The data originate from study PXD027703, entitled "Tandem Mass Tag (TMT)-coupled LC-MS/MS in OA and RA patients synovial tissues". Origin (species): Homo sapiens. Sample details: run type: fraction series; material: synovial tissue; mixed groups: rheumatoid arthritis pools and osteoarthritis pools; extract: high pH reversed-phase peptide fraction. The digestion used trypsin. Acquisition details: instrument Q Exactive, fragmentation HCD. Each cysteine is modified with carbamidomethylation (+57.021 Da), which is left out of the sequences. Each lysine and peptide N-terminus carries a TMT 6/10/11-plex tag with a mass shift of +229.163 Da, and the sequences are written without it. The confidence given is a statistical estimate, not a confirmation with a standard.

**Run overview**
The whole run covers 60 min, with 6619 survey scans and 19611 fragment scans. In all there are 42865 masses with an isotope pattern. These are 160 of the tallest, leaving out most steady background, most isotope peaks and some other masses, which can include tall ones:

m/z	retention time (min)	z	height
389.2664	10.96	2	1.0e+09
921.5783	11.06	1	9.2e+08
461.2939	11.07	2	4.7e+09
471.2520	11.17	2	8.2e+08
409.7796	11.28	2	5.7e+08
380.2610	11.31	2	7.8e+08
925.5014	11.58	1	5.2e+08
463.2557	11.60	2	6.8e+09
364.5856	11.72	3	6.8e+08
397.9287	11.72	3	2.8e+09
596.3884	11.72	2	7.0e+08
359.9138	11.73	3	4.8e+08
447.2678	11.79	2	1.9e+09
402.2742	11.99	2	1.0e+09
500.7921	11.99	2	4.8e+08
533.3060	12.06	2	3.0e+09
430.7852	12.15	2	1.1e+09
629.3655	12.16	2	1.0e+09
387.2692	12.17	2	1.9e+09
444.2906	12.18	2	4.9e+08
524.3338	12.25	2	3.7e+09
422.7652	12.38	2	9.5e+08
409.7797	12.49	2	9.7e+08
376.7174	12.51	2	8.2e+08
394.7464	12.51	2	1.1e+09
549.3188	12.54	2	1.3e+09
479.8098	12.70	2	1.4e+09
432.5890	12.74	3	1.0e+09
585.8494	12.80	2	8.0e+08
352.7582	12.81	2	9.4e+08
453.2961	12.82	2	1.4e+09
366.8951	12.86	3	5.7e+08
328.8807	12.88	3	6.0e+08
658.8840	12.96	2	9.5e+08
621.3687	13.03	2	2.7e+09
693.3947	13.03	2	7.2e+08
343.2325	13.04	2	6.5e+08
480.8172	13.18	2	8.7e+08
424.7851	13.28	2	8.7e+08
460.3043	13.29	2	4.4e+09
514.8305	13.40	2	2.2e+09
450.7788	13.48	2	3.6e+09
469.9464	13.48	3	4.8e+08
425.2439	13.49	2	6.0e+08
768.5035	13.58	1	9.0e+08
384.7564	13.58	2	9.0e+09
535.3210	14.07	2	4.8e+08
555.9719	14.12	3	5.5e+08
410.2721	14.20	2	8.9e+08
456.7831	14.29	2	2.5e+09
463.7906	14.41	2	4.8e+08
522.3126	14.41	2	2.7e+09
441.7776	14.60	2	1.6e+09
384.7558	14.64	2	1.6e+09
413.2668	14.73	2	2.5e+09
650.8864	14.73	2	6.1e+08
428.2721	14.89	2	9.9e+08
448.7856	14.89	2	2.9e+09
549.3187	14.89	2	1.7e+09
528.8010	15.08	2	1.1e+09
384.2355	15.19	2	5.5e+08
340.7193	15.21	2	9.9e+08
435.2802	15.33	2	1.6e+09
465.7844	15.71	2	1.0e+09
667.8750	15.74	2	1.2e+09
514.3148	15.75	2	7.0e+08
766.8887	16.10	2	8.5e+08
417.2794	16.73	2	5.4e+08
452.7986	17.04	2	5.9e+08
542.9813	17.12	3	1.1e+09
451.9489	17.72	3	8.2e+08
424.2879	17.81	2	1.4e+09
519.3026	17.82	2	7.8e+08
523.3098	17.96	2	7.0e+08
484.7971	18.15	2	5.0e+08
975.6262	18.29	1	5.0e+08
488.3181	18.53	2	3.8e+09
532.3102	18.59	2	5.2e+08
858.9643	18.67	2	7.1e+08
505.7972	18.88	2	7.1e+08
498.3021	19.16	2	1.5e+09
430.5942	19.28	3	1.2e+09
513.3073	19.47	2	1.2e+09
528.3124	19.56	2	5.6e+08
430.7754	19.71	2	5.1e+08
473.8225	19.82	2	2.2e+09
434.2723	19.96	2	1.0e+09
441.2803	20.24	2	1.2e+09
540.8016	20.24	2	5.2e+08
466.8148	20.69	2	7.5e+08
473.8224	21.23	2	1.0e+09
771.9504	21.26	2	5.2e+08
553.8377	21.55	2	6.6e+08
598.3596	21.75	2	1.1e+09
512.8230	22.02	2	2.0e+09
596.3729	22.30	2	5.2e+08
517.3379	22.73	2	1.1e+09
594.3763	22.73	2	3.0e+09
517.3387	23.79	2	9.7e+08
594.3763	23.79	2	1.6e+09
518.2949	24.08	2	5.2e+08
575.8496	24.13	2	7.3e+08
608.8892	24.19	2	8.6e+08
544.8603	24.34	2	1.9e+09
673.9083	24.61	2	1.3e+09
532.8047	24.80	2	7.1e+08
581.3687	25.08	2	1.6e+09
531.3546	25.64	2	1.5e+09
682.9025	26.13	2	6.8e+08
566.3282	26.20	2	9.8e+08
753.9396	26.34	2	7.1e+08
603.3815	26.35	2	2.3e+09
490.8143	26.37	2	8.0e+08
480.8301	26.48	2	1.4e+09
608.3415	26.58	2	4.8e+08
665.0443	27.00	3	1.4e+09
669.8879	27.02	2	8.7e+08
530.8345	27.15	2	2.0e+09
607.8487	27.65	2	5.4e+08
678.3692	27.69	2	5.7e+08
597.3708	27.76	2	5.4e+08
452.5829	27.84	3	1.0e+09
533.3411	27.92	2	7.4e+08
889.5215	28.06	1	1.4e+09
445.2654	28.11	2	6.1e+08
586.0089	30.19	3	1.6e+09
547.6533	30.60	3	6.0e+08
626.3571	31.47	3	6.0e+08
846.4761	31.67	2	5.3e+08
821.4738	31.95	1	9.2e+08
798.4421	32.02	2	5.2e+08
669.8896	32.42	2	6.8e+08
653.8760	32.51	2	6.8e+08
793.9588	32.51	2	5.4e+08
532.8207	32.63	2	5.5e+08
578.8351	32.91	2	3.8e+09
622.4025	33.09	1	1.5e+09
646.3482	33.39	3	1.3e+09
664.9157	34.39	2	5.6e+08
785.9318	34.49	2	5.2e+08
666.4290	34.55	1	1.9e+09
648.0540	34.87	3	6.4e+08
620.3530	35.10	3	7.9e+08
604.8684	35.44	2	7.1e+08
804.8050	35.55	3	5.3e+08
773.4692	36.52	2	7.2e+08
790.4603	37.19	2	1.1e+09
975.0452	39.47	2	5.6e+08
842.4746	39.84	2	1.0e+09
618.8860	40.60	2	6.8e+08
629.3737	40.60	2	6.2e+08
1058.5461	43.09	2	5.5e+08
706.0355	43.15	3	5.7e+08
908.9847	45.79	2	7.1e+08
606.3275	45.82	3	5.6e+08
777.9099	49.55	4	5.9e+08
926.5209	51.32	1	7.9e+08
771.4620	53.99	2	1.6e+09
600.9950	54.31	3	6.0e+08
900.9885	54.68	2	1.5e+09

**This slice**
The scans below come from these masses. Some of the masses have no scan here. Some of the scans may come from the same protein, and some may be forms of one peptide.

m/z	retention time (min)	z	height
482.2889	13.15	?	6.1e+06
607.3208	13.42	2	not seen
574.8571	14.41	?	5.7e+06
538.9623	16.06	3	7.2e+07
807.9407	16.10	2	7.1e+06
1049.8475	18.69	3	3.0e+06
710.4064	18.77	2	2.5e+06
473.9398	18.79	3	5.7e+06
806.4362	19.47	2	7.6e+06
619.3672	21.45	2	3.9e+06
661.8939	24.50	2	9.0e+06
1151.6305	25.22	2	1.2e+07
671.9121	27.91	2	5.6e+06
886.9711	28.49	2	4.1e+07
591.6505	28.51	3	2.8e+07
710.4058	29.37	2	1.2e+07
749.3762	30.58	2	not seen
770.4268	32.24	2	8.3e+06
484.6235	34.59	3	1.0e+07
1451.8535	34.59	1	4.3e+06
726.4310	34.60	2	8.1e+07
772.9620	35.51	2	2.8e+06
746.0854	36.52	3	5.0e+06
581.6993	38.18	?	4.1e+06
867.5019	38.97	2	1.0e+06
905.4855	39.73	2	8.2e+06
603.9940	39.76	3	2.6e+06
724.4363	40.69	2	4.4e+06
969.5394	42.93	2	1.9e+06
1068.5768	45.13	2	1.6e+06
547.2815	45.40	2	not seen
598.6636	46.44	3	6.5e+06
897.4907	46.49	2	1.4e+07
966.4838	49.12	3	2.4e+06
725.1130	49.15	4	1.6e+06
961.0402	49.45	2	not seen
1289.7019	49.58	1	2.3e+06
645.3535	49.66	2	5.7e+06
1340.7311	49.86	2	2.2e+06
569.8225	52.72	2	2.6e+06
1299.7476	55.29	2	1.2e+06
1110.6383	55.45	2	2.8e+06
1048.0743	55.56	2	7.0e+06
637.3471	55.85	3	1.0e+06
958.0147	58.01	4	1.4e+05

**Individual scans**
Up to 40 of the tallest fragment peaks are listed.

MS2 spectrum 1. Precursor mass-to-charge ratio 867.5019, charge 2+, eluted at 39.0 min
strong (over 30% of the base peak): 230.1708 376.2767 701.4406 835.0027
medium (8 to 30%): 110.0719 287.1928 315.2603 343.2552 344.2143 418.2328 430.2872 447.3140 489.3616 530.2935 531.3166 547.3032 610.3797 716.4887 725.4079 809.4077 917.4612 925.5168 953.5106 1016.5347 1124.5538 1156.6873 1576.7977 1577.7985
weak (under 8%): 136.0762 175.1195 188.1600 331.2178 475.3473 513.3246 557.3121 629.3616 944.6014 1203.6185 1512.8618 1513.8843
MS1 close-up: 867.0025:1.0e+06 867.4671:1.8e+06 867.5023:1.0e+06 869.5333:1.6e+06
Matches: {"QVATDALVAMEK": 0.50}
Source protein: RNA-splicing ligase RtcB homolog (RTCB, Q9Y3I0), if the peptide is right
What each peak is: 376.2767 [y1] | 230.1708 [whole tag]

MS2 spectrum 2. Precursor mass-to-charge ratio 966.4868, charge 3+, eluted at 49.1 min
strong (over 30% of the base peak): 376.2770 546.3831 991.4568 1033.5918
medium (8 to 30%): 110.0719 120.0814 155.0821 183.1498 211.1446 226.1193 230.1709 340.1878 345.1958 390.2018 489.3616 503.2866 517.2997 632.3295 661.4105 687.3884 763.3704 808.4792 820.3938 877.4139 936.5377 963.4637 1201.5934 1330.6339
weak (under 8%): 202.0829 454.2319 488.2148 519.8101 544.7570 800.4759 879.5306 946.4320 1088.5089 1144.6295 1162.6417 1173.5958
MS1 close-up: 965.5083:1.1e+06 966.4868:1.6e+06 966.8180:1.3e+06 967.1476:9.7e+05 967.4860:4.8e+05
Matches: {"CIEMGGNPLENSGFEPGAFDGLK": 0.99}
Source protein: Biglycan (BGN, P21810)
What each peak is: 376.2770 [y1] | 489.3616 [y2] | 546.3831 [y3] | 661.4105 [y4] | 808.4792 [y5] | 936.5377 [y7] | 1033.5918 [y8] | 517.2997 [y8++] | 1162.6417 [y9] | 390.2018 [b1] | 503.2866 [b2] | 632.3295 [b3] | 763.3704 [b4] | 820.3938 [b5] | 877.4139 [b6] | 991.4568 [b7] | 1088.5089 [b8] | 1201.5934 [b9] | 1330.6339 [b10] | 1144.6295 [y9-H2O] | 963.4637 [a7] | 1173.5958 [a9] | 155.0821 [internal-PG] | 183.1498 [internal-PL-CO] | 202.0829 [internal-NS] | 211.1446 [internal-PL] | 226.1193 [internal-PGA] | 340.1878 [internal-PLE] | 454.2319 [internal-NPLE] | 488.2148 [internal-PGAFD] | 120.0814 [imm(F)] | 230.1709 [whole tag]

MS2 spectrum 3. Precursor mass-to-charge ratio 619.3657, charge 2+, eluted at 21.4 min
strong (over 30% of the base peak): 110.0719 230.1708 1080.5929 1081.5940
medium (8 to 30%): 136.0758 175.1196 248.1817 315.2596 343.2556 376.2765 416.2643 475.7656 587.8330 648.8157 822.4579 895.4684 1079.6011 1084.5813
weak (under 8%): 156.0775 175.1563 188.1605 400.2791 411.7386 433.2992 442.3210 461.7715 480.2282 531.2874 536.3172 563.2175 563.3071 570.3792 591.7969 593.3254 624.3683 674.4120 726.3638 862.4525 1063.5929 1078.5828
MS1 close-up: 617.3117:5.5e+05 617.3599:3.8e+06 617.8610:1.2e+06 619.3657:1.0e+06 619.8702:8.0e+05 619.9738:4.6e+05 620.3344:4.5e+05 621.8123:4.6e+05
Matches: {"LGLGHN(deam)QIR": 0.99}
Source protein: Biglycan (BGN, P21810)
What each peak is: 175.1196 [y1] | 416.2643 [y3] | 531.2874 [y4] | 895.4684 [y8] | 343.2556 [b1] | 400.2791 [b2] | 570.3792 [b4] | 822.4579 [b6] | 411.7386 [b6++] | 475.7656 [b7++] | 1063.5929 [b8] | 315.2596 [a1] | 110.0719 [imm(H)] | 230.1708 [whole tag]

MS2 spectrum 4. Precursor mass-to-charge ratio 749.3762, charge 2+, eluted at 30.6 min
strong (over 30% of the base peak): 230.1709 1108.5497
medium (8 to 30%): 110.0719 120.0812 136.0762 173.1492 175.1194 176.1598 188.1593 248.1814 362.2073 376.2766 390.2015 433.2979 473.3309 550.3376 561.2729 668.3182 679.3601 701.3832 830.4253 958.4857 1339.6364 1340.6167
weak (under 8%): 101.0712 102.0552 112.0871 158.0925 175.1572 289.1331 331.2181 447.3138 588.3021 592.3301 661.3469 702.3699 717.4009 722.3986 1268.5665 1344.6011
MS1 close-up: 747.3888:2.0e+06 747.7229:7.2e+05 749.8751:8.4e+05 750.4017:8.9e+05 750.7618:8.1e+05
Matches: {"CPTLEQYAMR": 0.99}
Source protein: T-complex protein 1 subunit epsilon (CCT5, P48643)
What each peak is: 175.1194 [y1] | 668.3182 [y5] | 1108.5497 [y9] | 390.2015 [b1] | 588.3021 [b3] | 701.3832 [b4] | 830.4253 [b5] | 958.4857 [b6] | 158.0925 [y1-NH3] | 289.1331 [y2-NH3] | 362.2073 [a1] | 101.0712 [imm(Q)] | 102.0552 [imm(E)] | 112.0871 [imm(R-NH3)] | 136.0762 [imm(Y)] | 230.1709 [whole tag]

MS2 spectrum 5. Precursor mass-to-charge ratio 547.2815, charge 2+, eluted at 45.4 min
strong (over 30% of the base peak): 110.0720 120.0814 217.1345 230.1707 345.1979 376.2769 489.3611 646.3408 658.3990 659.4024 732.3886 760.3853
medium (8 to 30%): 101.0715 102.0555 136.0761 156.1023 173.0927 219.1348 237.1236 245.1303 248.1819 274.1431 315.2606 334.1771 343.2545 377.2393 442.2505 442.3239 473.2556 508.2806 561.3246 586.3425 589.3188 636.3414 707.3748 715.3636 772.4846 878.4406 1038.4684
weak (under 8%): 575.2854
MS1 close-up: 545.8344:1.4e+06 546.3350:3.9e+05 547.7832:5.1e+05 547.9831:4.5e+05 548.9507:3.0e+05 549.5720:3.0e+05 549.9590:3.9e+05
Matches: {"DPFGNPFA": 0.98}
Source protein: Disabled homolog 2 (DAB2, P98082)
What each peak is: 237.1236 [y2] | 334.1771 [y3] | 345.1979 [b1] | 442.2505 [b2] | 589.3188 [b3] | 646.3408 [b4] | 760.3853 [b5] | 561.3246 [a3] | 732.3886 [a5] | 120.0814 [imm(F)] | 230.1707 [whole tag]

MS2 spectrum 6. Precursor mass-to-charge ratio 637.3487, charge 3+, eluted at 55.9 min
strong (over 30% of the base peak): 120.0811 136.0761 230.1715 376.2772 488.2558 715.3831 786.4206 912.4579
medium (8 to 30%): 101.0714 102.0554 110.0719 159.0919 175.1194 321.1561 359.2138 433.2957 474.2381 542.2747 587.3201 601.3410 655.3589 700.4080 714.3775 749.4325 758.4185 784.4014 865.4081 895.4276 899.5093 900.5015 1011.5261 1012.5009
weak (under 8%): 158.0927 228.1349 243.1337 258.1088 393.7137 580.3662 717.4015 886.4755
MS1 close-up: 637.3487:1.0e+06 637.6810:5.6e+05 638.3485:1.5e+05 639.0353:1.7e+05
Matches: {"EEINALVQELGFYR": 0.99}
Source protein: Selenoprotein M (SELENOM, Q8WWX9)
What each peak is: 175.1194 [y1] | 542.2747 [y4] | 655.3589 [y5] | 784.4014 [y6] | 912.4579 [y7] | 1011.5261 [y8] | 359.2138 [b1] | 488.2558 [b2] | 601.3410 [b3] | 715.3831 [b4] | 786.4206 [b5] | 899.5093 [b6] | 158.0927 [y1-NH3] | 321.1561 [y2-NH3] | 895.4276 [y7-NH3] | 228.1349 [internal-IN] | 243.1337 [internal-EI] | 258.1088 [internal-QE] | 101.0714 [imm(Q)] | 102.0554 [imm(E)] | 120.0811 [imm(F)] | 136.0761 [imm(Y)] | 230.1715 [whole tag]

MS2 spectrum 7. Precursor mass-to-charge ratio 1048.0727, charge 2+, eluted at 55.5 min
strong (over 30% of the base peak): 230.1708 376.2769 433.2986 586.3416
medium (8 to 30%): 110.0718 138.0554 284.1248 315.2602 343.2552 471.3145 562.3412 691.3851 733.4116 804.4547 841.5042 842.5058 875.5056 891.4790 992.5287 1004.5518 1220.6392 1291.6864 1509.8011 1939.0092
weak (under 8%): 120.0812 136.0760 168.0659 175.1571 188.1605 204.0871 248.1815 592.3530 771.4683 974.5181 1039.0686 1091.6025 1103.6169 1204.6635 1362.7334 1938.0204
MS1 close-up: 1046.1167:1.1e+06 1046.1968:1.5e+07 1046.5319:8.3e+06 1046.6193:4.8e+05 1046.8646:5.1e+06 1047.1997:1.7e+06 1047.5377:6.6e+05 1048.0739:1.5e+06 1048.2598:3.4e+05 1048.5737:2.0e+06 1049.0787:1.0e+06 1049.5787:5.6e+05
Matches: {"LQDFASTVEALEEGK": 0.99}
Source protein: Myosin-11 (MYH11, P35749)
What each peak is: 376.2769 [y1] | 433.2986 [y2] | 562.3412 [y3] | 691.3851 [y4] | 875.5056 [y6] | 1004.5518 [y7] | 1103.6169 [y8] | 1204.6635 [y9] | 1362.7334 [y11] | 1509.8011 [y12] | 343.2552 [b1] | 471.3145 [b2] | 586.3416 [b3] | 733.4116 [b4] | 804.4547 [b5] | 891.4790 [b6] | 992.5287 [b7] | 1091.6025 [b8] | 1220.6392 [b9] | 1291.6864 [b10] | 974.5181 [b7-H2O] | 315.2602 [a1] | 1039.0686 [prec-H2O++] | 120.0812 [imm(F)] | 230.1708 [whole tag]

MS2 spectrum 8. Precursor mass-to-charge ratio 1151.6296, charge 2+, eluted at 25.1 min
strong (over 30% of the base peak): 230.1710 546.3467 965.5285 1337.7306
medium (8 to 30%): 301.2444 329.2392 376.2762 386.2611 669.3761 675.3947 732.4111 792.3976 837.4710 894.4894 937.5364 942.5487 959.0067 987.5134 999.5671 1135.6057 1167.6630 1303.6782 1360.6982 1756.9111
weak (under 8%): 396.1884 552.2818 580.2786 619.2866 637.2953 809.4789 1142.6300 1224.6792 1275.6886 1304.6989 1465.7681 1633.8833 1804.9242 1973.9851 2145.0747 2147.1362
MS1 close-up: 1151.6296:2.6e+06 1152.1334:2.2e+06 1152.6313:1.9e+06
Matches: {"VGP(ox)P(ox)GPAGAP(ox)GPAGPLGEP(ox)GK": 0.75}
Source protein: Collagen alpha-2(V) chain (COL5A2, P05997), if the peptide is right
What each peak is: 376.2762 [y1] | 546.3467 [y3] | 675.3947 [y4] | 732.4111 [y5] | 942.5487 [y7] | 999.5671 [y8] | 1167.6630 [y10] | 1224.6792 [y11] | 1337.7306 [y12] | 1465.7681 [y14] | 1633.8833 [y16] | 959.0067 [y19++] | 987.5134 [y20++] | 329.2392 [b1] | 386.2611 [b2] | 669.3761 [b5] | 837.4710 [b7] | 894.4894 [b8] | 965.5285 [b9] | 1135.6057 [b11] | 1303.6782 [b13] | 1360.6982 [b14] | 1756.9111 [b18] | 301.2444 [a1] | 809.4789 [a7] | 937.5364 [a9] | 1275.6886 [a13] | 1142.6300 [prec-H2O++] | 396.1884 [internal-P(ox)GPAG] | 230.1710 [whole tag]

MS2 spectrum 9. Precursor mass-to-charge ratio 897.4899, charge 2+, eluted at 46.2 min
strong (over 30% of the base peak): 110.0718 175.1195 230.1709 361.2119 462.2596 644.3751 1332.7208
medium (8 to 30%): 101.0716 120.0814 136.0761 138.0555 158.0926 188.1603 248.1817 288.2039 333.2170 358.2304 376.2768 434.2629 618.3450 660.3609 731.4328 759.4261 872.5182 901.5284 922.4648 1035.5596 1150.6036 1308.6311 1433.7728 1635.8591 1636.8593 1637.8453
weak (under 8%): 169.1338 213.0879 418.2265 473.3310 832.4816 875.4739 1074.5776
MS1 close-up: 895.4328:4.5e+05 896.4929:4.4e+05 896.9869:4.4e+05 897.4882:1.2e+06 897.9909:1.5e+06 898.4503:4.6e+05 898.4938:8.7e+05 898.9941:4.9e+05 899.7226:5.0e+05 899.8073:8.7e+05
Matches: {"MTPTVLYDVQELR": 0.99}
Source protein: Annexin A4 (ANXA4, P09525)
What each peak is: 175.1195 [y1] | 288.2039 [y2] | 644.3751 [y5] | 922.4648 [y7] | 1332.7208 [y11] | 1433.7728 [y12] | 361.2119 [b1] | 462.2596 [b2] | 660.3609 [b4] | 759.4261 [b5] | 872.5182 [b6] | 1150.6036 [b8] | 158.0926 [y1-NH3] | 333.2170 [a1] | 434.2629 [a2] | 731.4328 [a5] | 101.0716 [imm(Q)] | 136.0761 [imm(Y)] | 230.1709 [whole tag]

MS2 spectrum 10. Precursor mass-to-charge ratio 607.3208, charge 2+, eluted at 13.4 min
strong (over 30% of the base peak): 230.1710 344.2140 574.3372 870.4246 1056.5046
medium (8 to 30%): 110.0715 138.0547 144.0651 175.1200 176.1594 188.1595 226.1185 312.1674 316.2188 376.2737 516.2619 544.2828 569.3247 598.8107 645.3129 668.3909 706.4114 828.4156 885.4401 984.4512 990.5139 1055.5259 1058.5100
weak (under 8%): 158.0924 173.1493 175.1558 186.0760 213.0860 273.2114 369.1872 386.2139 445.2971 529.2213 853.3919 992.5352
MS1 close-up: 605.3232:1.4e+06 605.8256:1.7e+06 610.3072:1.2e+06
Matches: {"NPQVCGPGR": 0.99}
Source protein: Latent-transforming growth factor beta-binding protein 4 (LTBP4, Q8N2S1)
What each peak is: 175.1200 [y1] | 386.2139 [y4] | 645.3129 [y6] | 870.4246 [y8] | 344.2140 [b1] | 569.3247 [b3] | 668.3909 [b4] | 828.4156 [b5] | 885.4401 [b6] | 158.0924 [y1-NH3] | 312.1674 [y3-NH3] | 369.1872 [y4-NH3] | 529.2213 [y5-NH3] | 853.3919 [y8-NH3] | 316.2188 [a1] | 598.8107 [prec-NH3++] | 230.1710 [whole tag]

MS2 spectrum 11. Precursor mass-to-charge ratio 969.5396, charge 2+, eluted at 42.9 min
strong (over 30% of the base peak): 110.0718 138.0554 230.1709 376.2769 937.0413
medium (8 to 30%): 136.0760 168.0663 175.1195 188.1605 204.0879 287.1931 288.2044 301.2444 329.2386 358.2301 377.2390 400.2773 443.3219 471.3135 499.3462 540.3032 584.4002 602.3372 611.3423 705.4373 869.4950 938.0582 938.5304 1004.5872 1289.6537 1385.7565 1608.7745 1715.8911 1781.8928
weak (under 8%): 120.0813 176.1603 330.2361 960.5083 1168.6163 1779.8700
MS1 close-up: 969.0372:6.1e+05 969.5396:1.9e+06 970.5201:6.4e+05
Matches: {"GALLSM(ox)DALDLTDK via the M+1 peak": 0.99}
Source protein: Apoptosis-associated speck-like protein containing a CARD (PYCARD, Q9ULZ3)
What each peak is: 376.2769 [y1] | 705.4373 [y4] | 1004.5872 [y7] | 287.1931 [b1] | 358.2301 [b2] | 471.3135 [b3] | 584.4002 [b4] | 869.4950 [b7-CH4SO] | 330.2361 [a2] | 443.3219 [a3] | 937.0413 [prec-CH4SO++] | 230.1709 [whole tag]

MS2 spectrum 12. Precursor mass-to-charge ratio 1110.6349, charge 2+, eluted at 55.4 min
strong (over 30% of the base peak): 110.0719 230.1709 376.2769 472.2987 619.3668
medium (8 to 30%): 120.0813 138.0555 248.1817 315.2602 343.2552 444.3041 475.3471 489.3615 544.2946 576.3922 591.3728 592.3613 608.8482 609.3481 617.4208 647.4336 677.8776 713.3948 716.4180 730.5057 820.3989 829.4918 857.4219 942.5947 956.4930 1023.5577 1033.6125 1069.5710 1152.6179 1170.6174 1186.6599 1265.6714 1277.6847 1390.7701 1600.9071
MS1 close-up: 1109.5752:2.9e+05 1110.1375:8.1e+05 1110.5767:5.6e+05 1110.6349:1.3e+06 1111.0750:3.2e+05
Matches: {"IEFPILEDSSELQLK via the M+1 peak": 0.99}
Source protein: CD109 antigen (CD109, Q6YHK3)
What each peak is: 376.2769 [y1] | 489.3615 [y2] | 617.4208 [y3] | 730.5057 [y4] | 1033.6125 [y7] | 1277.6847 [y9] | 1390.7701 [y10] | 1600.9071 [y12] | 343.2552 [b1] | 472.2987 [b2] | 619.3668 [b3] | 716.4180 [b4] | 942.5947 [b6] | 1186.6599 [b8] | 315.2602 [a1] | 444.3041 [a2] | 591.3728 [a3] | 120.0813 [imm(F)] | 230.1709 [whole tag]

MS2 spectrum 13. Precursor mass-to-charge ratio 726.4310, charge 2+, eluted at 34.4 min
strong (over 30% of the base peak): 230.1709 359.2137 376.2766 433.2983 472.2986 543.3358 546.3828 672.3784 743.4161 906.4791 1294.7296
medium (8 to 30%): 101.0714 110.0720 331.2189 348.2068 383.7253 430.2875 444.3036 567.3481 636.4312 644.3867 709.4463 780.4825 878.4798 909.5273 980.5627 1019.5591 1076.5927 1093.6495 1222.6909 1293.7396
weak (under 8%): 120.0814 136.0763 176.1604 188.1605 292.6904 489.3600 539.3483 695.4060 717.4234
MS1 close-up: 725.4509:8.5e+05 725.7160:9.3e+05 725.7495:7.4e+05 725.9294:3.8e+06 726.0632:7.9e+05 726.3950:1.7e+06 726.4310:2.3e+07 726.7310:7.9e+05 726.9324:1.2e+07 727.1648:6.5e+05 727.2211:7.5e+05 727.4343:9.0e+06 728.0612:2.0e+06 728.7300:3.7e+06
Matches: {"EIAEAYLGK": 0.99}
Source protein: Heat shock cognate 71 kDa protein (HSPA8, P11142)
What each peak is: 376.2766 [y1] | 433.2983 [y2] | 546.3828 [y3] | 709.4463 [y4] | 780.4825 [y5] | 909.5273 [y6] | 980.5627 [y7] | 1093.6495 [y8] | 359.2137 [b1] | 472.2986 [b2] | 543.3358 [b3] | 672.3784 [b4] | 743.4161 [b5] | 906.4791 [b6] | 1019.5591 [b7] | 1076.5927 [b8] | 331.2189 [a1] | 444.3036 [a2] | 644.3867 [a4] | 878.4798 [a6] | 717.4234 [prec-H2O++] | 136.0763 [imm(Y)] | 230.1709 [whole tag]

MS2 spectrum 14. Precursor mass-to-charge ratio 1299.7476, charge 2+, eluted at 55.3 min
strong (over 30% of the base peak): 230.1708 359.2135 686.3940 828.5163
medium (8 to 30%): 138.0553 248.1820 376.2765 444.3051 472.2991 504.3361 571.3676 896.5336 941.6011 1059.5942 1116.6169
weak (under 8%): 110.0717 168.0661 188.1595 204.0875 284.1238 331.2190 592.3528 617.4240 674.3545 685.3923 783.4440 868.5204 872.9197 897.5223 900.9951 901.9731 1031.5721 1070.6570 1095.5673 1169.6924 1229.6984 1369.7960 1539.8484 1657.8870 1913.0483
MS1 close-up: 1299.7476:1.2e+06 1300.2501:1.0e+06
Matches: {"EIVDPLYGIAEVEIPNIQK": 0.99}
Source protein: Rho GTPase-activating protein 17 (ARHGAP17, Q68EM7)
What each peak is: 376.2765 [y1] | 504.3361 [y2] | 617.4240 [y3] | 828.5163 [y5] | 941.6011 [y6] | 1070.6570 [y7] | 1369.7960 [y10] | 685.3923 [y10++] | 359.2135 [b1] | 472.2991 [b2] | 571.3676 [b3] | 686.3940 [b4] | 783.4440 [b5] | 896.5336 [b6] | 1059.5942 [b7] | 1116.6169 [b8] | 1229.6984 [b9] | 1657.8870 [b13] | 331.2190 [a1] | 444.3051 [a2] | 230.1708 [whole tag]

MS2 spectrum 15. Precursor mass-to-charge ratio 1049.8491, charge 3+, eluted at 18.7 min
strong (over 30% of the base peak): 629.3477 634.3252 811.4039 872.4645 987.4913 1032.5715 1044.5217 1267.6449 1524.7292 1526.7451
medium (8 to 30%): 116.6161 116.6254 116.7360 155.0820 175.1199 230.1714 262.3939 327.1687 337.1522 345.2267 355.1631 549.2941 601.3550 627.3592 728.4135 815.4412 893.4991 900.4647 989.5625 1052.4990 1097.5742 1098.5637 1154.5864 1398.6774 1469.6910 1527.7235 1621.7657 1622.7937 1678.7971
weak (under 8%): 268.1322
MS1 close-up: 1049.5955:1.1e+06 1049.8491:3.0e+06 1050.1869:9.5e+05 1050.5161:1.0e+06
Matches: {"GPTGSP(ox)GTSGPP(ox)GSAGPP(ox)GSP(ox)GPQGSTGPQGIR": 0.65}
Source protein: Collagen alpha-2(V) chain (COL5A2, P05997), if the peptide is right
What each peak is: 175.1199 [y1] | 345.2267 [y3] | 627.3592 [y6] | 728.4135 [y7] | 815.4412 [y8] | 872.4645 [y9] | 1097.5742 [y11] | 549.2941 [y11++] | 1154.5864 [y12] | 1267.6449 [y13] | 634.3252 [y13++] | 1524.7292 [y16] | 811.4039 [y17++] | 1678.7971 [y18] | 1052.4990 [y23++] | 629.3477 [b5] | 900.4647 [b8] | 987.4913 [b9] | 1044.5217 [b10] | 1398.6774 [b14] | 1469.6910 [b15] | 1526.7451 [b16] | 601.3550 [a5] | 155.0820 [internal-GP] | 268.1322 [internal-GPP(ox)] | 355.1631 [internal-SGPP(ox)] | 230.1714 [whole tag]

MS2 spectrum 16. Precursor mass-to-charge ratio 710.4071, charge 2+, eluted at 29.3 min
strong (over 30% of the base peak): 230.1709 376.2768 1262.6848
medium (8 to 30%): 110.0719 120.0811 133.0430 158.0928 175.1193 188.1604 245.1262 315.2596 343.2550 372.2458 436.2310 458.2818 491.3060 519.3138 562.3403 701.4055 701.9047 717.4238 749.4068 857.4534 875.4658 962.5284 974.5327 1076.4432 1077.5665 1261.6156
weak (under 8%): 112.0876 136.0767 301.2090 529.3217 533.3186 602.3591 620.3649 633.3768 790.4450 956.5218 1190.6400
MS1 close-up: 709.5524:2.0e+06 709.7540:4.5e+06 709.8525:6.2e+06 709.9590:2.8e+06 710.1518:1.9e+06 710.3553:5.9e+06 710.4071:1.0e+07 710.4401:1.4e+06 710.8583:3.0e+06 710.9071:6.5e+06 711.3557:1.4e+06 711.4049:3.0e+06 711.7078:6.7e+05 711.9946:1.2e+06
Matches: {"IDATSASVLASR": 0.99}
Source protein: Protein disulfide-isomerase A4 (PDIA4, P13667)
What each peak is: 175.1193 [y1] | 790.4450 [y8] | 962.5284 [y10] | 1077.5665 [y11] | 343.2550 [b1] | 458.2818 [b2] | 529.3217 [b3] | 875.4658 [b7] | 974.5327 [b8] | 158.0928 [y1-NH3] | 245.1262 [y2-NH3] | 857.4534 [b7-H2O] | 956.5218 [b8-H2O] | 315.2596 [a1] | 701.4055 [prec-H2O++] | 112.0876 [imm(R-NH3)] | 230.1709 [whole tag] | 701.9047 [prec-H2O++ 13C]

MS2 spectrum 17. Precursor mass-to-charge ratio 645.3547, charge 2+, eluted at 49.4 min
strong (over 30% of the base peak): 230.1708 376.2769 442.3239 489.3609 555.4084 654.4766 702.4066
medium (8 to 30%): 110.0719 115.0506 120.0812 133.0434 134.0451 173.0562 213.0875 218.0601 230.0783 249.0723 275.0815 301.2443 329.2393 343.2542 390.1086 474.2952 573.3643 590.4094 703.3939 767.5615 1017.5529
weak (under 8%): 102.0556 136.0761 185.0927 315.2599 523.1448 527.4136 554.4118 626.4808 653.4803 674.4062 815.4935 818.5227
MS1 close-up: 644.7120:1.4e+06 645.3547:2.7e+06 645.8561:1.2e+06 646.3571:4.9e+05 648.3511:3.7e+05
Matches: {"VLLVLCGGDD": 0.99}
Source protein: Annexin A4 (ANXA4, P09525)
What each peak is: 134.0451 [y1] | 249.0723 [y2] | 523.1448 [y5] | 329.2393 [b1] | 442.3239 [b2] | 555.4084 [b3] | 654.4766 [b4] | 767.5615 [b5] | 301.2443 [a1] | 527.4136 [a3] | 626.4808 [a4] | 115.0506 [internal-GG] | 173.0562 [internal-GD] | 218.0601 [internal-CG] | 230.0783 [internal-GGD] | 275.0815 [internal-CGG] | 390.1086 [internal-CGGD] | 133.0434 [imm(C(cam))] | 230.1708 [whole tag]

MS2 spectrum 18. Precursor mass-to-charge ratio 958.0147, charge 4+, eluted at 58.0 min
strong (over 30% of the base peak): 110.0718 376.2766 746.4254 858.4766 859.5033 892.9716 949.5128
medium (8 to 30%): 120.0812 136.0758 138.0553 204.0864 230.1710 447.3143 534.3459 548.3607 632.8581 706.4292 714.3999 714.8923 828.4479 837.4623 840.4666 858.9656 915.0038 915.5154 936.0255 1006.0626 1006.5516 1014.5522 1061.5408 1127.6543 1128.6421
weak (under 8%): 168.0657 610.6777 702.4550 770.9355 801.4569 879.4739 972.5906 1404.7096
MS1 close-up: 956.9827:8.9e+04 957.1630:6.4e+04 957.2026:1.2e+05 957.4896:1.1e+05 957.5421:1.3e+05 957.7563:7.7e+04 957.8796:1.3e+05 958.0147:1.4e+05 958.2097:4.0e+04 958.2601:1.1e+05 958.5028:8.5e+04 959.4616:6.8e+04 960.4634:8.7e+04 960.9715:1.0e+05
Matches: {"KDPEGLFLQDNIVAEFSVDETGQMSATAK via the M+1 peak": 0.80, "KDPEGLFLQDN(deam)IVAEFSVDETGQMSATAK": 0.05}
Either deamidation, or the instrument picked a heavier isotope.
Source protein: Retinol-binding protein 4 (RBP4, P02753)
What each peak is, taking the likeliest candidate: 376.2766 [y1] | 447.3143 [y2] | 548.3607 [y3] | 706.4292 [y5] | 837.4623 [y6] | 702.4550 [b2] | 801.4569 [b10++] | 858.4766 [b11++] | 915.0038 [b12++] | 120.0812 [imm(F)] | 230.1710 [whole tag]

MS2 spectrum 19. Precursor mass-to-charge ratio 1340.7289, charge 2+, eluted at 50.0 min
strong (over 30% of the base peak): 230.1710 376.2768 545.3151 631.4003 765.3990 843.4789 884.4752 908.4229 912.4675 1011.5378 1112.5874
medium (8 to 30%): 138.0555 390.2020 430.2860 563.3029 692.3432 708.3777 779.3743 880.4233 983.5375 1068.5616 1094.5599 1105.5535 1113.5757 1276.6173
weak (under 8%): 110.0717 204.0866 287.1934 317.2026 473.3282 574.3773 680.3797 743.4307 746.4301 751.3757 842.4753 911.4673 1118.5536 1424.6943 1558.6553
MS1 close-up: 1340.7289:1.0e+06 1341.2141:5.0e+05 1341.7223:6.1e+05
Matches: no confident match

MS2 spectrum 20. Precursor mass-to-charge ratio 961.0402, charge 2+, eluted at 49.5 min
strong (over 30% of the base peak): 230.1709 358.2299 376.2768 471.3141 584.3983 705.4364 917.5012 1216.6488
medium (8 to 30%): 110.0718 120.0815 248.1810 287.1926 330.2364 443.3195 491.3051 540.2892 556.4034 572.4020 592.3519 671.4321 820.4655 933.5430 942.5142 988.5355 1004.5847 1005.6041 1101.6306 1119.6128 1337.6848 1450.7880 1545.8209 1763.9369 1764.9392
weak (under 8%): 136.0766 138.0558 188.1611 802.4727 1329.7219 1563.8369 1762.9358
Matches: {"GALLSMDALDLTDK": 0.99}
Source protein: Apoptosis-associated speck-like protein containing a CARD (PYCARD, Q9ULZ3)
What each peak is: 376.2768 [y1] | 491.3051 [y2] | 592.3519 [y3] | 705.4364 [y4] | 820.4655 [y5] | 933.5430 [y6] | 1004.5847 [y7] | 1119.6128 [y8] | 1337.6848 [y10] | 287.1926 [b1] | 358.2299 [b2] | 471.3141 [b3] | 584.3983 [b4] | 671.4321 [b5] | 802.4727 [b6] | 917.5012 [b7] | 988.5355 [b8] | 1101.6306 [b9] | 1216.6488 [b10] | 1329.7219 [b11] | 1545.8209 [b13] | 330.2364 [a2] | 443.3195 [a3] | 556.4034 [a4] | 230.1709 [whole tag]

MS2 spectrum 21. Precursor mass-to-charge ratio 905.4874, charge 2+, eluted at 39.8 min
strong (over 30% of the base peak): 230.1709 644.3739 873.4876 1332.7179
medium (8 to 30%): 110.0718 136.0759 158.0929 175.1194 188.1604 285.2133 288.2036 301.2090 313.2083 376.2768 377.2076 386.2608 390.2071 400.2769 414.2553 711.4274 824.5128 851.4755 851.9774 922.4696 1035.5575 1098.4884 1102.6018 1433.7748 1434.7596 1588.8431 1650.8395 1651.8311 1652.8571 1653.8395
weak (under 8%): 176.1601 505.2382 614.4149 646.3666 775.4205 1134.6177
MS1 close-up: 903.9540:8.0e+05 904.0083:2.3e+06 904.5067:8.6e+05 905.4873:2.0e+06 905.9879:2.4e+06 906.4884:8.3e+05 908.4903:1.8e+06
Against scan 9, the neutral mass is about 15.99 Da heavier. Shared peaks include scan 9's y1, y2, y5, y7, y11 and y12. Moved by the same mass: scan 9's b1 to 377.2076, b5 to 775.4205.
Matches: {"M(ox)TPTVLYDVQELR": 0.99}
Source protein: Annexin A4 (ANXA4, P09525)
What each peak is: 175.1194 [y1] | 288.2036 [y2] | 644.3739 [y5] | 922.4696 [y7] | 1035.5575 [y8] | 1134.6177 [y9] | 1332.7179 [y11] | 1433.7748 [y12] | 377.2076 [b1] | 775.4205 [b5] | 158.0929 [y1-NH3] | 414.2553 [b2-CH4SO] | 711.4274 [b5-CH4SO] | 824.5128 [b6-CH4SO] | 1102.6018 [b8-CH4SO] | 873.4876 [prec-CH4SO++] | 136.0759 [imm(Y)] | 230.1709 [whole tag]

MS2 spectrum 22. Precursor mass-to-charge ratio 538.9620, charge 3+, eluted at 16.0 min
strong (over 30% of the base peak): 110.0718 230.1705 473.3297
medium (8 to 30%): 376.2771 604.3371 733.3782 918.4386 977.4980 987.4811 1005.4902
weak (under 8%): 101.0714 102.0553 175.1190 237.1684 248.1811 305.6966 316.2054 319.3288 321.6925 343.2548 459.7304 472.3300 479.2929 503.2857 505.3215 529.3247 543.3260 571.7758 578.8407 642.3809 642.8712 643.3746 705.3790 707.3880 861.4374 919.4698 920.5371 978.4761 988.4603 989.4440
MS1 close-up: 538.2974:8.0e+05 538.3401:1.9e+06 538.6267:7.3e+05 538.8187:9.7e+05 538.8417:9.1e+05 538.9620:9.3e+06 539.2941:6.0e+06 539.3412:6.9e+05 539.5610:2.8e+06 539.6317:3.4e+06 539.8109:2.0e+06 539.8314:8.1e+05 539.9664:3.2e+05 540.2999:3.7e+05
Matches: {"LCTEQGSHPK": 0.99}
Source protein: Myosin-11 (MYH11, P35749)
What each peak is: 376.2771 [y1] | 473.3297 [y2] | 237.1684 [y2++] | 305.6966 [y3++] | 343.2548 [b1] | 503.2857 [b2] | 604.3371 [b3] | 733.3782 [b4] | 861.4374 [b5] | 1005.4902 [b7] | 571.7758 [b8++] | 987.4811 [b7-H2O] | 988.4603 [b7-NH3] | 705.3790 [a4] | 977.4980 [a7] | 101.0714 [imm(Q)] | 102.0553 [imm(E)] | 110.0718 [imm(H)] | 230.1705 [whole tag]

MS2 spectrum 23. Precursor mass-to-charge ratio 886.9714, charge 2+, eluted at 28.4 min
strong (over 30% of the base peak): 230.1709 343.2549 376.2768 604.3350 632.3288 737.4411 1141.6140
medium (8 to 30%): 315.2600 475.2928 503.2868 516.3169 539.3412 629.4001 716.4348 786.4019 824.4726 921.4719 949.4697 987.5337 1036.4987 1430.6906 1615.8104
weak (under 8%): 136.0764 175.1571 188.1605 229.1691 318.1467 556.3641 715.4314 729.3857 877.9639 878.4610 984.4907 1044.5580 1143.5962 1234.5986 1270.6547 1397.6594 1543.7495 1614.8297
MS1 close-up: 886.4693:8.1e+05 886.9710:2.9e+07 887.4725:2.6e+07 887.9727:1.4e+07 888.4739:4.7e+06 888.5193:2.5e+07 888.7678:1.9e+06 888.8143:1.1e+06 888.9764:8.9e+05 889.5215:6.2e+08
Matches: {"ICEPGYSPTYK": 0.99}
Source protein: Cathepsin B (CTSB, P07858)
What each peak is: 376.2768 [y1] | 539.3412 [y2] | 737.4411 [y4] | 824.4726 [y5] | 987.5337 [y6] | 1044.5580 [y7] | 1141.6140 [y8] | 1270.6547 [y9] | 1430.6906 [y10] | 343.2549 [b1] | 503.2868 [b2] | 632.3288 [b3] | 729.3857 [b4] | 786.4019 [b5] | 949.4697 [b6] | 1036.4987 [b7] | 1234.5986 [b9] | 1397.6594 [b10] | 315.2600 [a1] | 475.2928 [a2] | 604.3350 [a3] | 921.4719 [a6] | 877.9639 [prec-H2O++] | 878.4610 [prec-NH3++] | 318.1467 [internal-PGY] | 136.0764 [imm(Y)] | 230.1709 [whole tag]

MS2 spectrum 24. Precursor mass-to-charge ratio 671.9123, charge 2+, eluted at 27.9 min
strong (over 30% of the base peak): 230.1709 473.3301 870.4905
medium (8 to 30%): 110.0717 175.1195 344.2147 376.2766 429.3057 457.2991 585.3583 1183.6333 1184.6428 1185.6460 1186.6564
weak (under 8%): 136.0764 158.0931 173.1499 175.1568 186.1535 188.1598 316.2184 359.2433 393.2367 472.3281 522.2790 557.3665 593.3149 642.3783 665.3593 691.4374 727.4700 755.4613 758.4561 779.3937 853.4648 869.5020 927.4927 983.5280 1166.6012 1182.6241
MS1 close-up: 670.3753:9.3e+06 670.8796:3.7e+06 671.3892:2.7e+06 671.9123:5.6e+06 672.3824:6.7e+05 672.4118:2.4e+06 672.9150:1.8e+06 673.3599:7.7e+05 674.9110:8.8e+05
Matches: {"NLQGLDPK": 0.99}
Source protein: Scavenger receptor class A member 3 (SCARA3, Q6AZY7)
What each peak is: 376.2766 [y1] | 473.3301 [y2] | 758.4561 [y5] | 344.2147 [b1] | 457.2991 [b2] | 585.3583 [b3] | 642.3783 [b4] | 755.4613 [b5] | 870.4905 [b6] | 869.5020 [y6-NH3] | 853.4648 [b6-NH3] | 316.2184 [a1] | 429.3057 [a2] | 557.3665 [a3] | 727.4700 [a5] | 230.1709 [whole tag]

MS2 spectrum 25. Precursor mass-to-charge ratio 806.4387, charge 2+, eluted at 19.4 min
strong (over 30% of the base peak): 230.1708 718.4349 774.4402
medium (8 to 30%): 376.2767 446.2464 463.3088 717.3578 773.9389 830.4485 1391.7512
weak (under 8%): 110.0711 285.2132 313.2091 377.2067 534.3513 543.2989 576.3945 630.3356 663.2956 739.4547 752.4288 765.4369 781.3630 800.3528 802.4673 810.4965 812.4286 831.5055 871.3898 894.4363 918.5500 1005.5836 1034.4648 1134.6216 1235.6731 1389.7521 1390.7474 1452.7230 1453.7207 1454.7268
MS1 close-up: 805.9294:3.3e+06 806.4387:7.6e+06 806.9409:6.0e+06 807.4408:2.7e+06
Matches: {"M(ox)TESSLPSASK": 0.99}
Source protein: Myosin-11 (MYH11, P35749)
What each peak is: 376.2767 [y1] | 463.3088 [y2] | 534.3513 [y3] | 718.4349 [y5] | 918.5500 [y7] | 1005.5836 [y8] | 1134.6216 [y9] | 1235.6731 [y10] | 377.2067 [b1] | 781.3630 [b5] | 894.4363 [b6] | 543.2989 [b3-CH4SO] | 630.3356 [b4-CH4SO] | 830.4485 [b6-CH4SO] | 774.4402 [prec-CH4SO++] | 230.1708 [whole tag]
Likely co-fragmented peptide: TDGCHAYLSK (2+, m/z 805.43): 446.2464 [b2] | 576.3945 [y3] | 663.2956 [b4] | 739.4547 [y4] | 800.3528 [b5] | 810.4965 [y5] | 871.3898 [b6] | 1034.4648 [b7]

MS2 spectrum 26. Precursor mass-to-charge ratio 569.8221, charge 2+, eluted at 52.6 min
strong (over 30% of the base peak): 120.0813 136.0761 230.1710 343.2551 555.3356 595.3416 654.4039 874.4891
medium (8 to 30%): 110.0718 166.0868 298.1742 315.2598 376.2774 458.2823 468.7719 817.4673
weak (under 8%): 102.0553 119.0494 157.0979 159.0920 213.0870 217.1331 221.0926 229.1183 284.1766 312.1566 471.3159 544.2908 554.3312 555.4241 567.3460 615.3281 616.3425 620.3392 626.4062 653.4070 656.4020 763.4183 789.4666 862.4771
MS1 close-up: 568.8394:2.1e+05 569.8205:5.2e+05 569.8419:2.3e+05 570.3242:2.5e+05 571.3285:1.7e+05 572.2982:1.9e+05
Matches: {"LPDVYGVF": 0.98}
Source protein: Dolichyl-diphosphooligosaccharide--protein glycosyltransferase 48 kDa subunit (DDOST, P39656)
What each peak is: 166.0868 [y1] | 343.2551 [b1] | 555.3356 [b3] | 654.4039 [b4] | 817.4673 [b5] | 874.4891 [b6] | 315.2598 [a1] | 626.4062 [a4] | 157.0979 [internal-GV] | 213.0870 [internal-PD] | 221.0926 [internal-YG] | 312.1566 [internal-PDV] | 120.0813 [imm(F)] | 136.0761 [imm(Y)] | 230.1710 [whole tag]

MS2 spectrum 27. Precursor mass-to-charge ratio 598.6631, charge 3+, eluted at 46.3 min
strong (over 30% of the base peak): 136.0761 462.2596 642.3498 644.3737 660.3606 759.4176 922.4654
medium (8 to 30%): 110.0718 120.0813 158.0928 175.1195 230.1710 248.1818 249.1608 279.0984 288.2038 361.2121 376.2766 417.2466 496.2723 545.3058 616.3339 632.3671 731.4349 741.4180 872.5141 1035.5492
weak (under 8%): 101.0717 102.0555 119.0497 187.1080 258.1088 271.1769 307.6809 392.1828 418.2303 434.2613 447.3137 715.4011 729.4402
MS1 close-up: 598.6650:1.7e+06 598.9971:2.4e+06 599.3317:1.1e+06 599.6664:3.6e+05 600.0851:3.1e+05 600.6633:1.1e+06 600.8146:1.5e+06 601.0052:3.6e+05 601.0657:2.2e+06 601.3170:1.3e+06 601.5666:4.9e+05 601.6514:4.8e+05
The same neutral mass as scan 9, in a different charge state and at about the same time. Recurring here: scan 9's b1, b2, b4, b6, y1, y2, y5 and y7.
Matches: {"MTPTVLYDVQELR": 0.99}
Source protein: Annexin A4 (ANXA4, P09525)
What each peak is: 175.1195 [y1] | 288.2038 [y2] | 417.2466 [y3] | 545.3058 [y4] | 644.3737 [y5] | 922.4654 [y7] | 1035.5492 [y8] | 361.2121 [b1] | 462.2596 [b2] | 660.3606 [b4] | 872.5141 [b6] | 158.0928 [y1-NH3] | 271.1769 [y2-NH3] | 642.3498 [b4-H2O] | 741.4180 [b5-H2O] | 434.2613 [a2] | 632.3671 [a4] | 258.1088 [internal-QE] | 279.0984 [internal-YD] | 392.1828 [internal-LYD] | 101.0717 [imm(Q)] | 102.0555 [imm(E)] | 136.0761 [imm(Y)] | 230.1710 [whole tag]

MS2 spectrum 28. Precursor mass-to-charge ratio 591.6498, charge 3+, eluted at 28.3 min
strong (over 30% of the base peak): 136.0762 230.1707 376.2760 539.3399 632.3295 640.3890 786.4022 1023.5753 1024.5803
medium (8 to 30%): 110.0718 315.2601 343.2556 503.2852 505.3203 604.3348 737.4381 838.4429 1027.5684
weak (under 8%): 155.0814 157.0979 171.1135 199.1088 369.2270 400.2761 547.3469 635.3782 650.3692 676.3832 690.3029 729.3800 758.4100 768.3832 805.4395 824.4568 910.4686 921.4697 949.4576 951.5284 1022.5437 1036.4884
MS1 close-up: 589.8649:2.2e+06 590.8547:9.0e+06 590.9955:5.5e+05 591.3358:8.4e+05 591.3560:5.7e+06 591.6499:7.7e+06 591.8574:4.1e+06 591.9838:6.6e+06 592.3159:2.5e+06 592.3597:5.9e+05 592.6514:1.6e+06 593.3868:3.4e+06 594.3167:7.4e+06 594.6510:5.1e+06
Same neutral mass as scan 23, at another charge and at about the same time. Shared peaks include scan 23's b3, b4, b5, b6, b7, y1, y2 and y4.
Matches: {"ICEPGYSPTYK": 0.99}
Source protein: Cathepsin B (CTSB, P07858)
What each peak is: 376.2760 [y1] | 539.3399 [y2] | 640.3890 [y3] | 737.4381 [y4] | 369.2270 [y4++] | 343.2556 [b1] | 503.2852 [b2] | 632.3295 [b3] | 729.3800 [b4] | 786.4022 [b5] | 949.4576 [b6] | 1036.4884 [b7] | 768.3832 [b5-H2O] | 315.2601 [a1] | 604.3348 [a3] | 758.4100 [a5] | 921.4697 [a6] | 155.0814 [internal-PG] | 171.1135 [internal-PT-CO] | 199.1088 [internal-PT] | 136.0762 [imm(Y)] | 230.1707 [whole tag]

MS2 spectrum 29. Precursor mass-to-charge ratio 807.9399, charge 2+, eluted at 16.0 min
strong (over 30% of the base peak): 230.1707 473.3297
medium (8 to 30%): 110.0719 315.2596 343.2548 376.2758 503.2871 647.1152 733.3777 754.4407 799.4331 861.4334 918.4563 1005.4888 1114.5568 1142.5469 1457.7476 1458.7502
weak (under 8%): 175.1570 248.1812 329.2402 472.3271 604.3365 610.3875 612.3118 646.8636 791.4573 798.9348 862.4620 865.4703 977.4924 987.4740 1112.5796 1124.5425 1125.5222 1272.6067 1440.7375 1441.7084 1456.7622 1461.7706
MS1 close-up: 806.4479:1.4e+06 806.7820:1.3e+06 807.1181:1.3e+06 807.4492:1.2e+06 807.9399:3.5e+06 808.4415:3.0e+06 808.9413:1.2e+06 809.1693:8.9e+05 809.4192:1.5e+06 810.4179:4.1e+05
The same neutral mass as scan 22, at another charge and at about the same time. Recurring here: scan 22's b1, b2, b3, b4, b5, b7, y1 and y2.
Matches: {"LCTEQGSHPK": 0.99}
Source protein: Myosin-11 (MYH11, P35749)
What each peak is: 376.2758 [y1] | 473.3297 [y2] | 610.3875 [y3] | 754.4407 [y5] | 343.2548 [b1] | 503.2871 [b2] | 604.3365 [b3] | 733.3777 [b4] | 861.4334 [b5] | 918.4563 [b6] | 1005.4888 [b7] | 1142.5469 [b8] | 865.4703 [y6-NH3] | 987.4740 [b7-H2O] | 1124.5425 [b8-H2O] | 1125.5222 [b8-NH3] | 315.2596 [a1] | 977.4924 [a7] | 1114.5568 [a8] | 798.9348 [prec-H2O++] | 110.0719 [imm(H)] | 230.1707 [whole tag] | 799.4331 [prec-H2O++ 13C]

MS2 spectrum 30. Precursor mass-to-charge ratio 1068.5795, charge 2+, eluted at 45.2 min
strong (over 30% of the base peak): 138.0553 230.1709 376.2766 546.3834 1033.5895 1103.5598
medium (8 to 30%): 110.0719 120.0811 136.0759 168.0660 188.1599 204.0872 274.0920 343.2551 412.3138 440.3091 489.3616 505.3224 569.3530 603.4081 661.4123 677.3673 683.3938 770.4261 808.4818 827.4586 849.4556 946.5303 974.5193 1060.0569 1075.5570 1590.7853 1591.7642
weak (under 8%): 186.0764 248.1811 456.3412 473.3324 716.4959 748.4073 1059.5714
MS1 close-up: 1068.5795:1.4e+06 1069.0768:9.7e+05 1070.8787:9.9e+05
Compared with scan 2, this peptide measures about 761.29 Da lighter. The peaks in common include scan 2's y1, y2, y3, y4, y5 and y8. Moved by the same mass: scan 2's b9 to 440.3091 (b2 here), b10 to 569.3530 (b3 here).
Matches: {"PLENSGFEPGAFDGLK": 0.99}
Source protein: Biglycan (BGN, P21810)
What each peak is: 376.2766 [y1] | 489.3616 [y2] | 546.3834 [y3] | 661.4123 [y4] | 808.4818 [y5] | 1033.5895 [y8] | 440.3091 [b2] | 569.3530 [b3] | 683.3938 [b4] | 770.4261 [b5] | 827.4586 [b6] | 974.5193 [b7] | 1103.5598 [b8] | 1590.7853 [b13] | 412.3138 [a2] | 946.5303 [a7] | 1059.5714 [prec-H2O++] | 1060.0569 [prec-NH3++] | 120.0811 [imm(F)] | 230.1709 [whole tag]

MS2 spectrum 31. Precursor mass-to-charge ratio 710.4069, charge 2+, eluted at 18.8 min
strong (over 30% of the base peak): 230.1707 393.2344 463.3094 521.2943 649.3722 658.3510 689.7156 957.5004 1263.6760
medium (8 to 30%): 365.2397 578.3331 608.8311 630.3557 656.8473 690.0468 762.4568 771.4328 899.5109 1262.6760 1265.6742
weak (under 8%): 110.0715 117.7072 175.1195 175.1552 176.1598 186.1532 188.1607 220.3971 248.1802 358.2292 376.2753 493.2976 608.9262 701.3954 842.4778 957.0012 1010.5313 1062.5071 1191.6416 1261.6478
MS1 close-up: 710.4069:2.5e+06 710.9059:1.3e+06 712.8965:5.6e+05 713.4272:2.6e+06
Matches: {"YQHLADSK": 0.99}
Source protein: Antithrombin-III (SERPINC1, P01008)
What each peak is: 376.2753 [y1] | 463.3094 [y2] | 578.3331 [y3] | 649.3722 [y4] | 762.4568 [y5] | 899.5109 [y6] | 393.2344 [b1] | 521.2943 [b2] | 658.3510 [b3] | 771.4328 [b4] | 842.4778 [b5] | 957.5004 [b6] | 365.2397 [a1] | 493.2976 [a2] | 630.3557 [a3] | 701.3954 [prec-H2O++] | 110.0715 [imm(H)] | 230.1707 [whole tag]

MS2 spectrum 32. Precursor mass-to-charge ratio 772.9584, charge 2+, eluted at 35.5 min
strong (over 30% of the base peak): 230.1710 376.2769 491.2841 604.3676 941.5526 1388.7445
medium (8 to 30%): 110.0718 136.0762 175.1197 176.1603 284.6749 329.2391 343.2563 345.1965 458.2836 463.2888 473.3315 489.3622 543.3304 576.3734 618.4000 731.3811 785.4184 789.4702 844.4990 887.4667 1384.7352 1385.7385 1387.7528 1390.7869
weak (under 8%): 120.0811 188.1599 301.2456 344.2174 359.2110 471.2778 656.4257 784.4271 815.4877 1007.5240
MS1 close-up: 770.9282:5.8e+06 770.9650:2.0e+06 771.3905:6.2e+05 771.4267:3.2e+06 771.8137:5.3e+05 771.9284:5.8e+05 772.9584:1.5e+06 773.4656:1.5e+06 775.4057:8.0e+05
Matches: {"GGFLPPEEIK": 0.99}
Source protein: 5'-3' exoribonuclease 2 (XRN2, Q9H0D6)
What each peak is: 376.2769 [y1] | 489.3622 [y2] | 618.4000 [y3] | 844.4990 [y5] | 941.5526 [y6] | 471.2778 [y6++] | 344.2174 [b2] | 491.2841 [b3] | 604.3676 [b4] | 463.2888 [a3] | 576.3734 [a4] | 120.0811 [imm(F)] | 230.1710 [whole tag]

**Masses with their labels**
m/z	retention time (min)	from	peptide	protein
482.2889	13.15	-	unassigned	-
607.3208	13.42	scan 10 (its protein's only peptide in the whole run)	NPQVCGPGR	LTBP4 (rests on one peptide)
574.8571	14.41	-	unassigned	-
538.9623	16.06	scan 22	LCTEQGSHPK	MYH11
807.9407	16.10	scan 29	LCTEQGSHPK	MYH11
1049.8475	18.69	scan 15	GPTGSP(ox)GTSGPP(ox)GSAGPP(ox)GSP(ox)GPQGSTGPQGIR (uncertain)	COL5A2, if the peptide is right
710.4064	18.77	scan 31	YQHLADSK	SERPINC1
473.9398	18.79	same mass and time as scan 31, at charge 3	YQHLADSK	SERPINC1
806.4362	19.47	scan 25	M(ox)TESSLPSASK	MYH11
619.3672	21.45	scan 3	LGLGHN(deam)QIR	BGN
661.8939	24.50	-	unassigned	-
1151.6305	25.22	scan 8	VGP(ox)P(ox)GPAGAP(ox)GPAGPLGEP(ox)GK (uncertain)	COL5A2, if the peptide is right
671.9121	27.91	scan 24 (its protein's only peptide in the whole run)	NLQGLDPK	SCARA3 (rests on one peptide)
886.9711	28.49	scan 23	ICEPGYSPTYK	CTSB
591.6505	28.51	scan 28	ICEPGYSPTYK	CTSB
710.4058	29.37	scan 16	IDATSASVLASR	PDIA4
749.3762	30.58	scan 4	CPTLEQYAMR	CCT5
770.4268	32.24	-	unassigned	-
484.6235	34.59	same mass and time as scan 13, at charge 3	EIAEAYLGK	HSPA8
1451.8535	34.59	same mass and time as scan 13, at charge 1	EIAEAYLGK	HSPA8
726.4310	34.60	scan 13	EIAEAYLGK	HSPA8
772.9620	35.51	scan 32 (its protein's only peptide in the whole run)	GGFLPPEEIK	XRN2 (rests on one peptide)
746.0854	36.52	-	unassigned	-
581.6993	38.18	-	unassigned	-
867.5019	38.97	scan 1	QVATDALVAMEK (only a guess)	RTCB, if the peptide is right
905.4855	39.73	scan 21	M(ox)TPTVLYDVQELR	ANXA4
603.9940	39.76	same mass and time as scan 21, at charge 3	M(ox)TPTVLYDVQELR	ANXA4
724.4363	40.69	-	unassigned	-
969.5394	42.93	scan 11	GALLSM(ox)DALDLTDK via the M+1 peak	PYCARD
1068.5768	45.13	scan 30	PLENSGFEPGAFDGLK	BGN
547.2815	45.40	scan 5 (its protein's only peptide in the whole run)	DPFGNPFA	DAB2 (rests on one peptide)
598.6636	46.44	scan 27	MTPTVLYDVQELR	ANXA4
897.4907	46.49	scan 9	MTPTVLYDVQELR	ANXA4
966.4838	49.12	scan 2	CIEMGGNPLENSGFEPGAFDGLK	BGN
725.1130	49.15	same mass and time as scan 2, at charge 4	CIEMGGNPLENSGFEPGAFDGLK	BGN
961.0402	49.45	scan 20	GALLSMDALDLTDK	PYCARD
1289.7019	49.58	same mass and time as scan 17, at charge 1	VLLVLCGGDD	ANXA4
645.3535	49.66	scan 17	VLLVLCGGDD	ANXA4
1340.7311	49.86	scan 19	unassigned	-
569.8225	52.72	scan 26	LPDVYGVF	DDOST
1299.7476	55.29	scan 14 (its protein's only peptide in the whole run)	EIVDPLYGIAEVEIPNIQK	ARHGAP17 (rests on one peptide)
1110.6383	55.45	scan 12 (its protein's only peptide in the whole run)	IEFPILEDSSELQLK via the M+1 peak	CD109 (rests on one peptide)
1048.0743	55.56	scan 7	LQDFASTVEALEEGK	MYH11
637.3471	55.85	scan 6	EEINALVQELGFYR	SELENOM
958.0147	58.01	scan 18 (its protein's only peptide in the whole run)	KDPEGLFLQDNIVAEFSVDETGQMSATAK via the M+1 peak (uncertain)	RBP4 (rests on one peptide)

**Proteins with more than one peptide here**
- Scans 2, 3 and 30: 3 peptides of Biglycan (BGN, P21810). These scans cover residues 187-209 and 258-266 of its 368 residues.
- Scans 7, 22, 25 and 29: 3 peptides of Myosin-11 (MYH11, P35749). These scans cover residues 553-562, 634-644 and 1380-1394 of its 1972 residues.
- Scans 9, 17, 21 and 27: 2 peptides of Annexin A4 (ANXA4, P09525). These scans cover residues 84-96 and 310-319 of its 319 residues.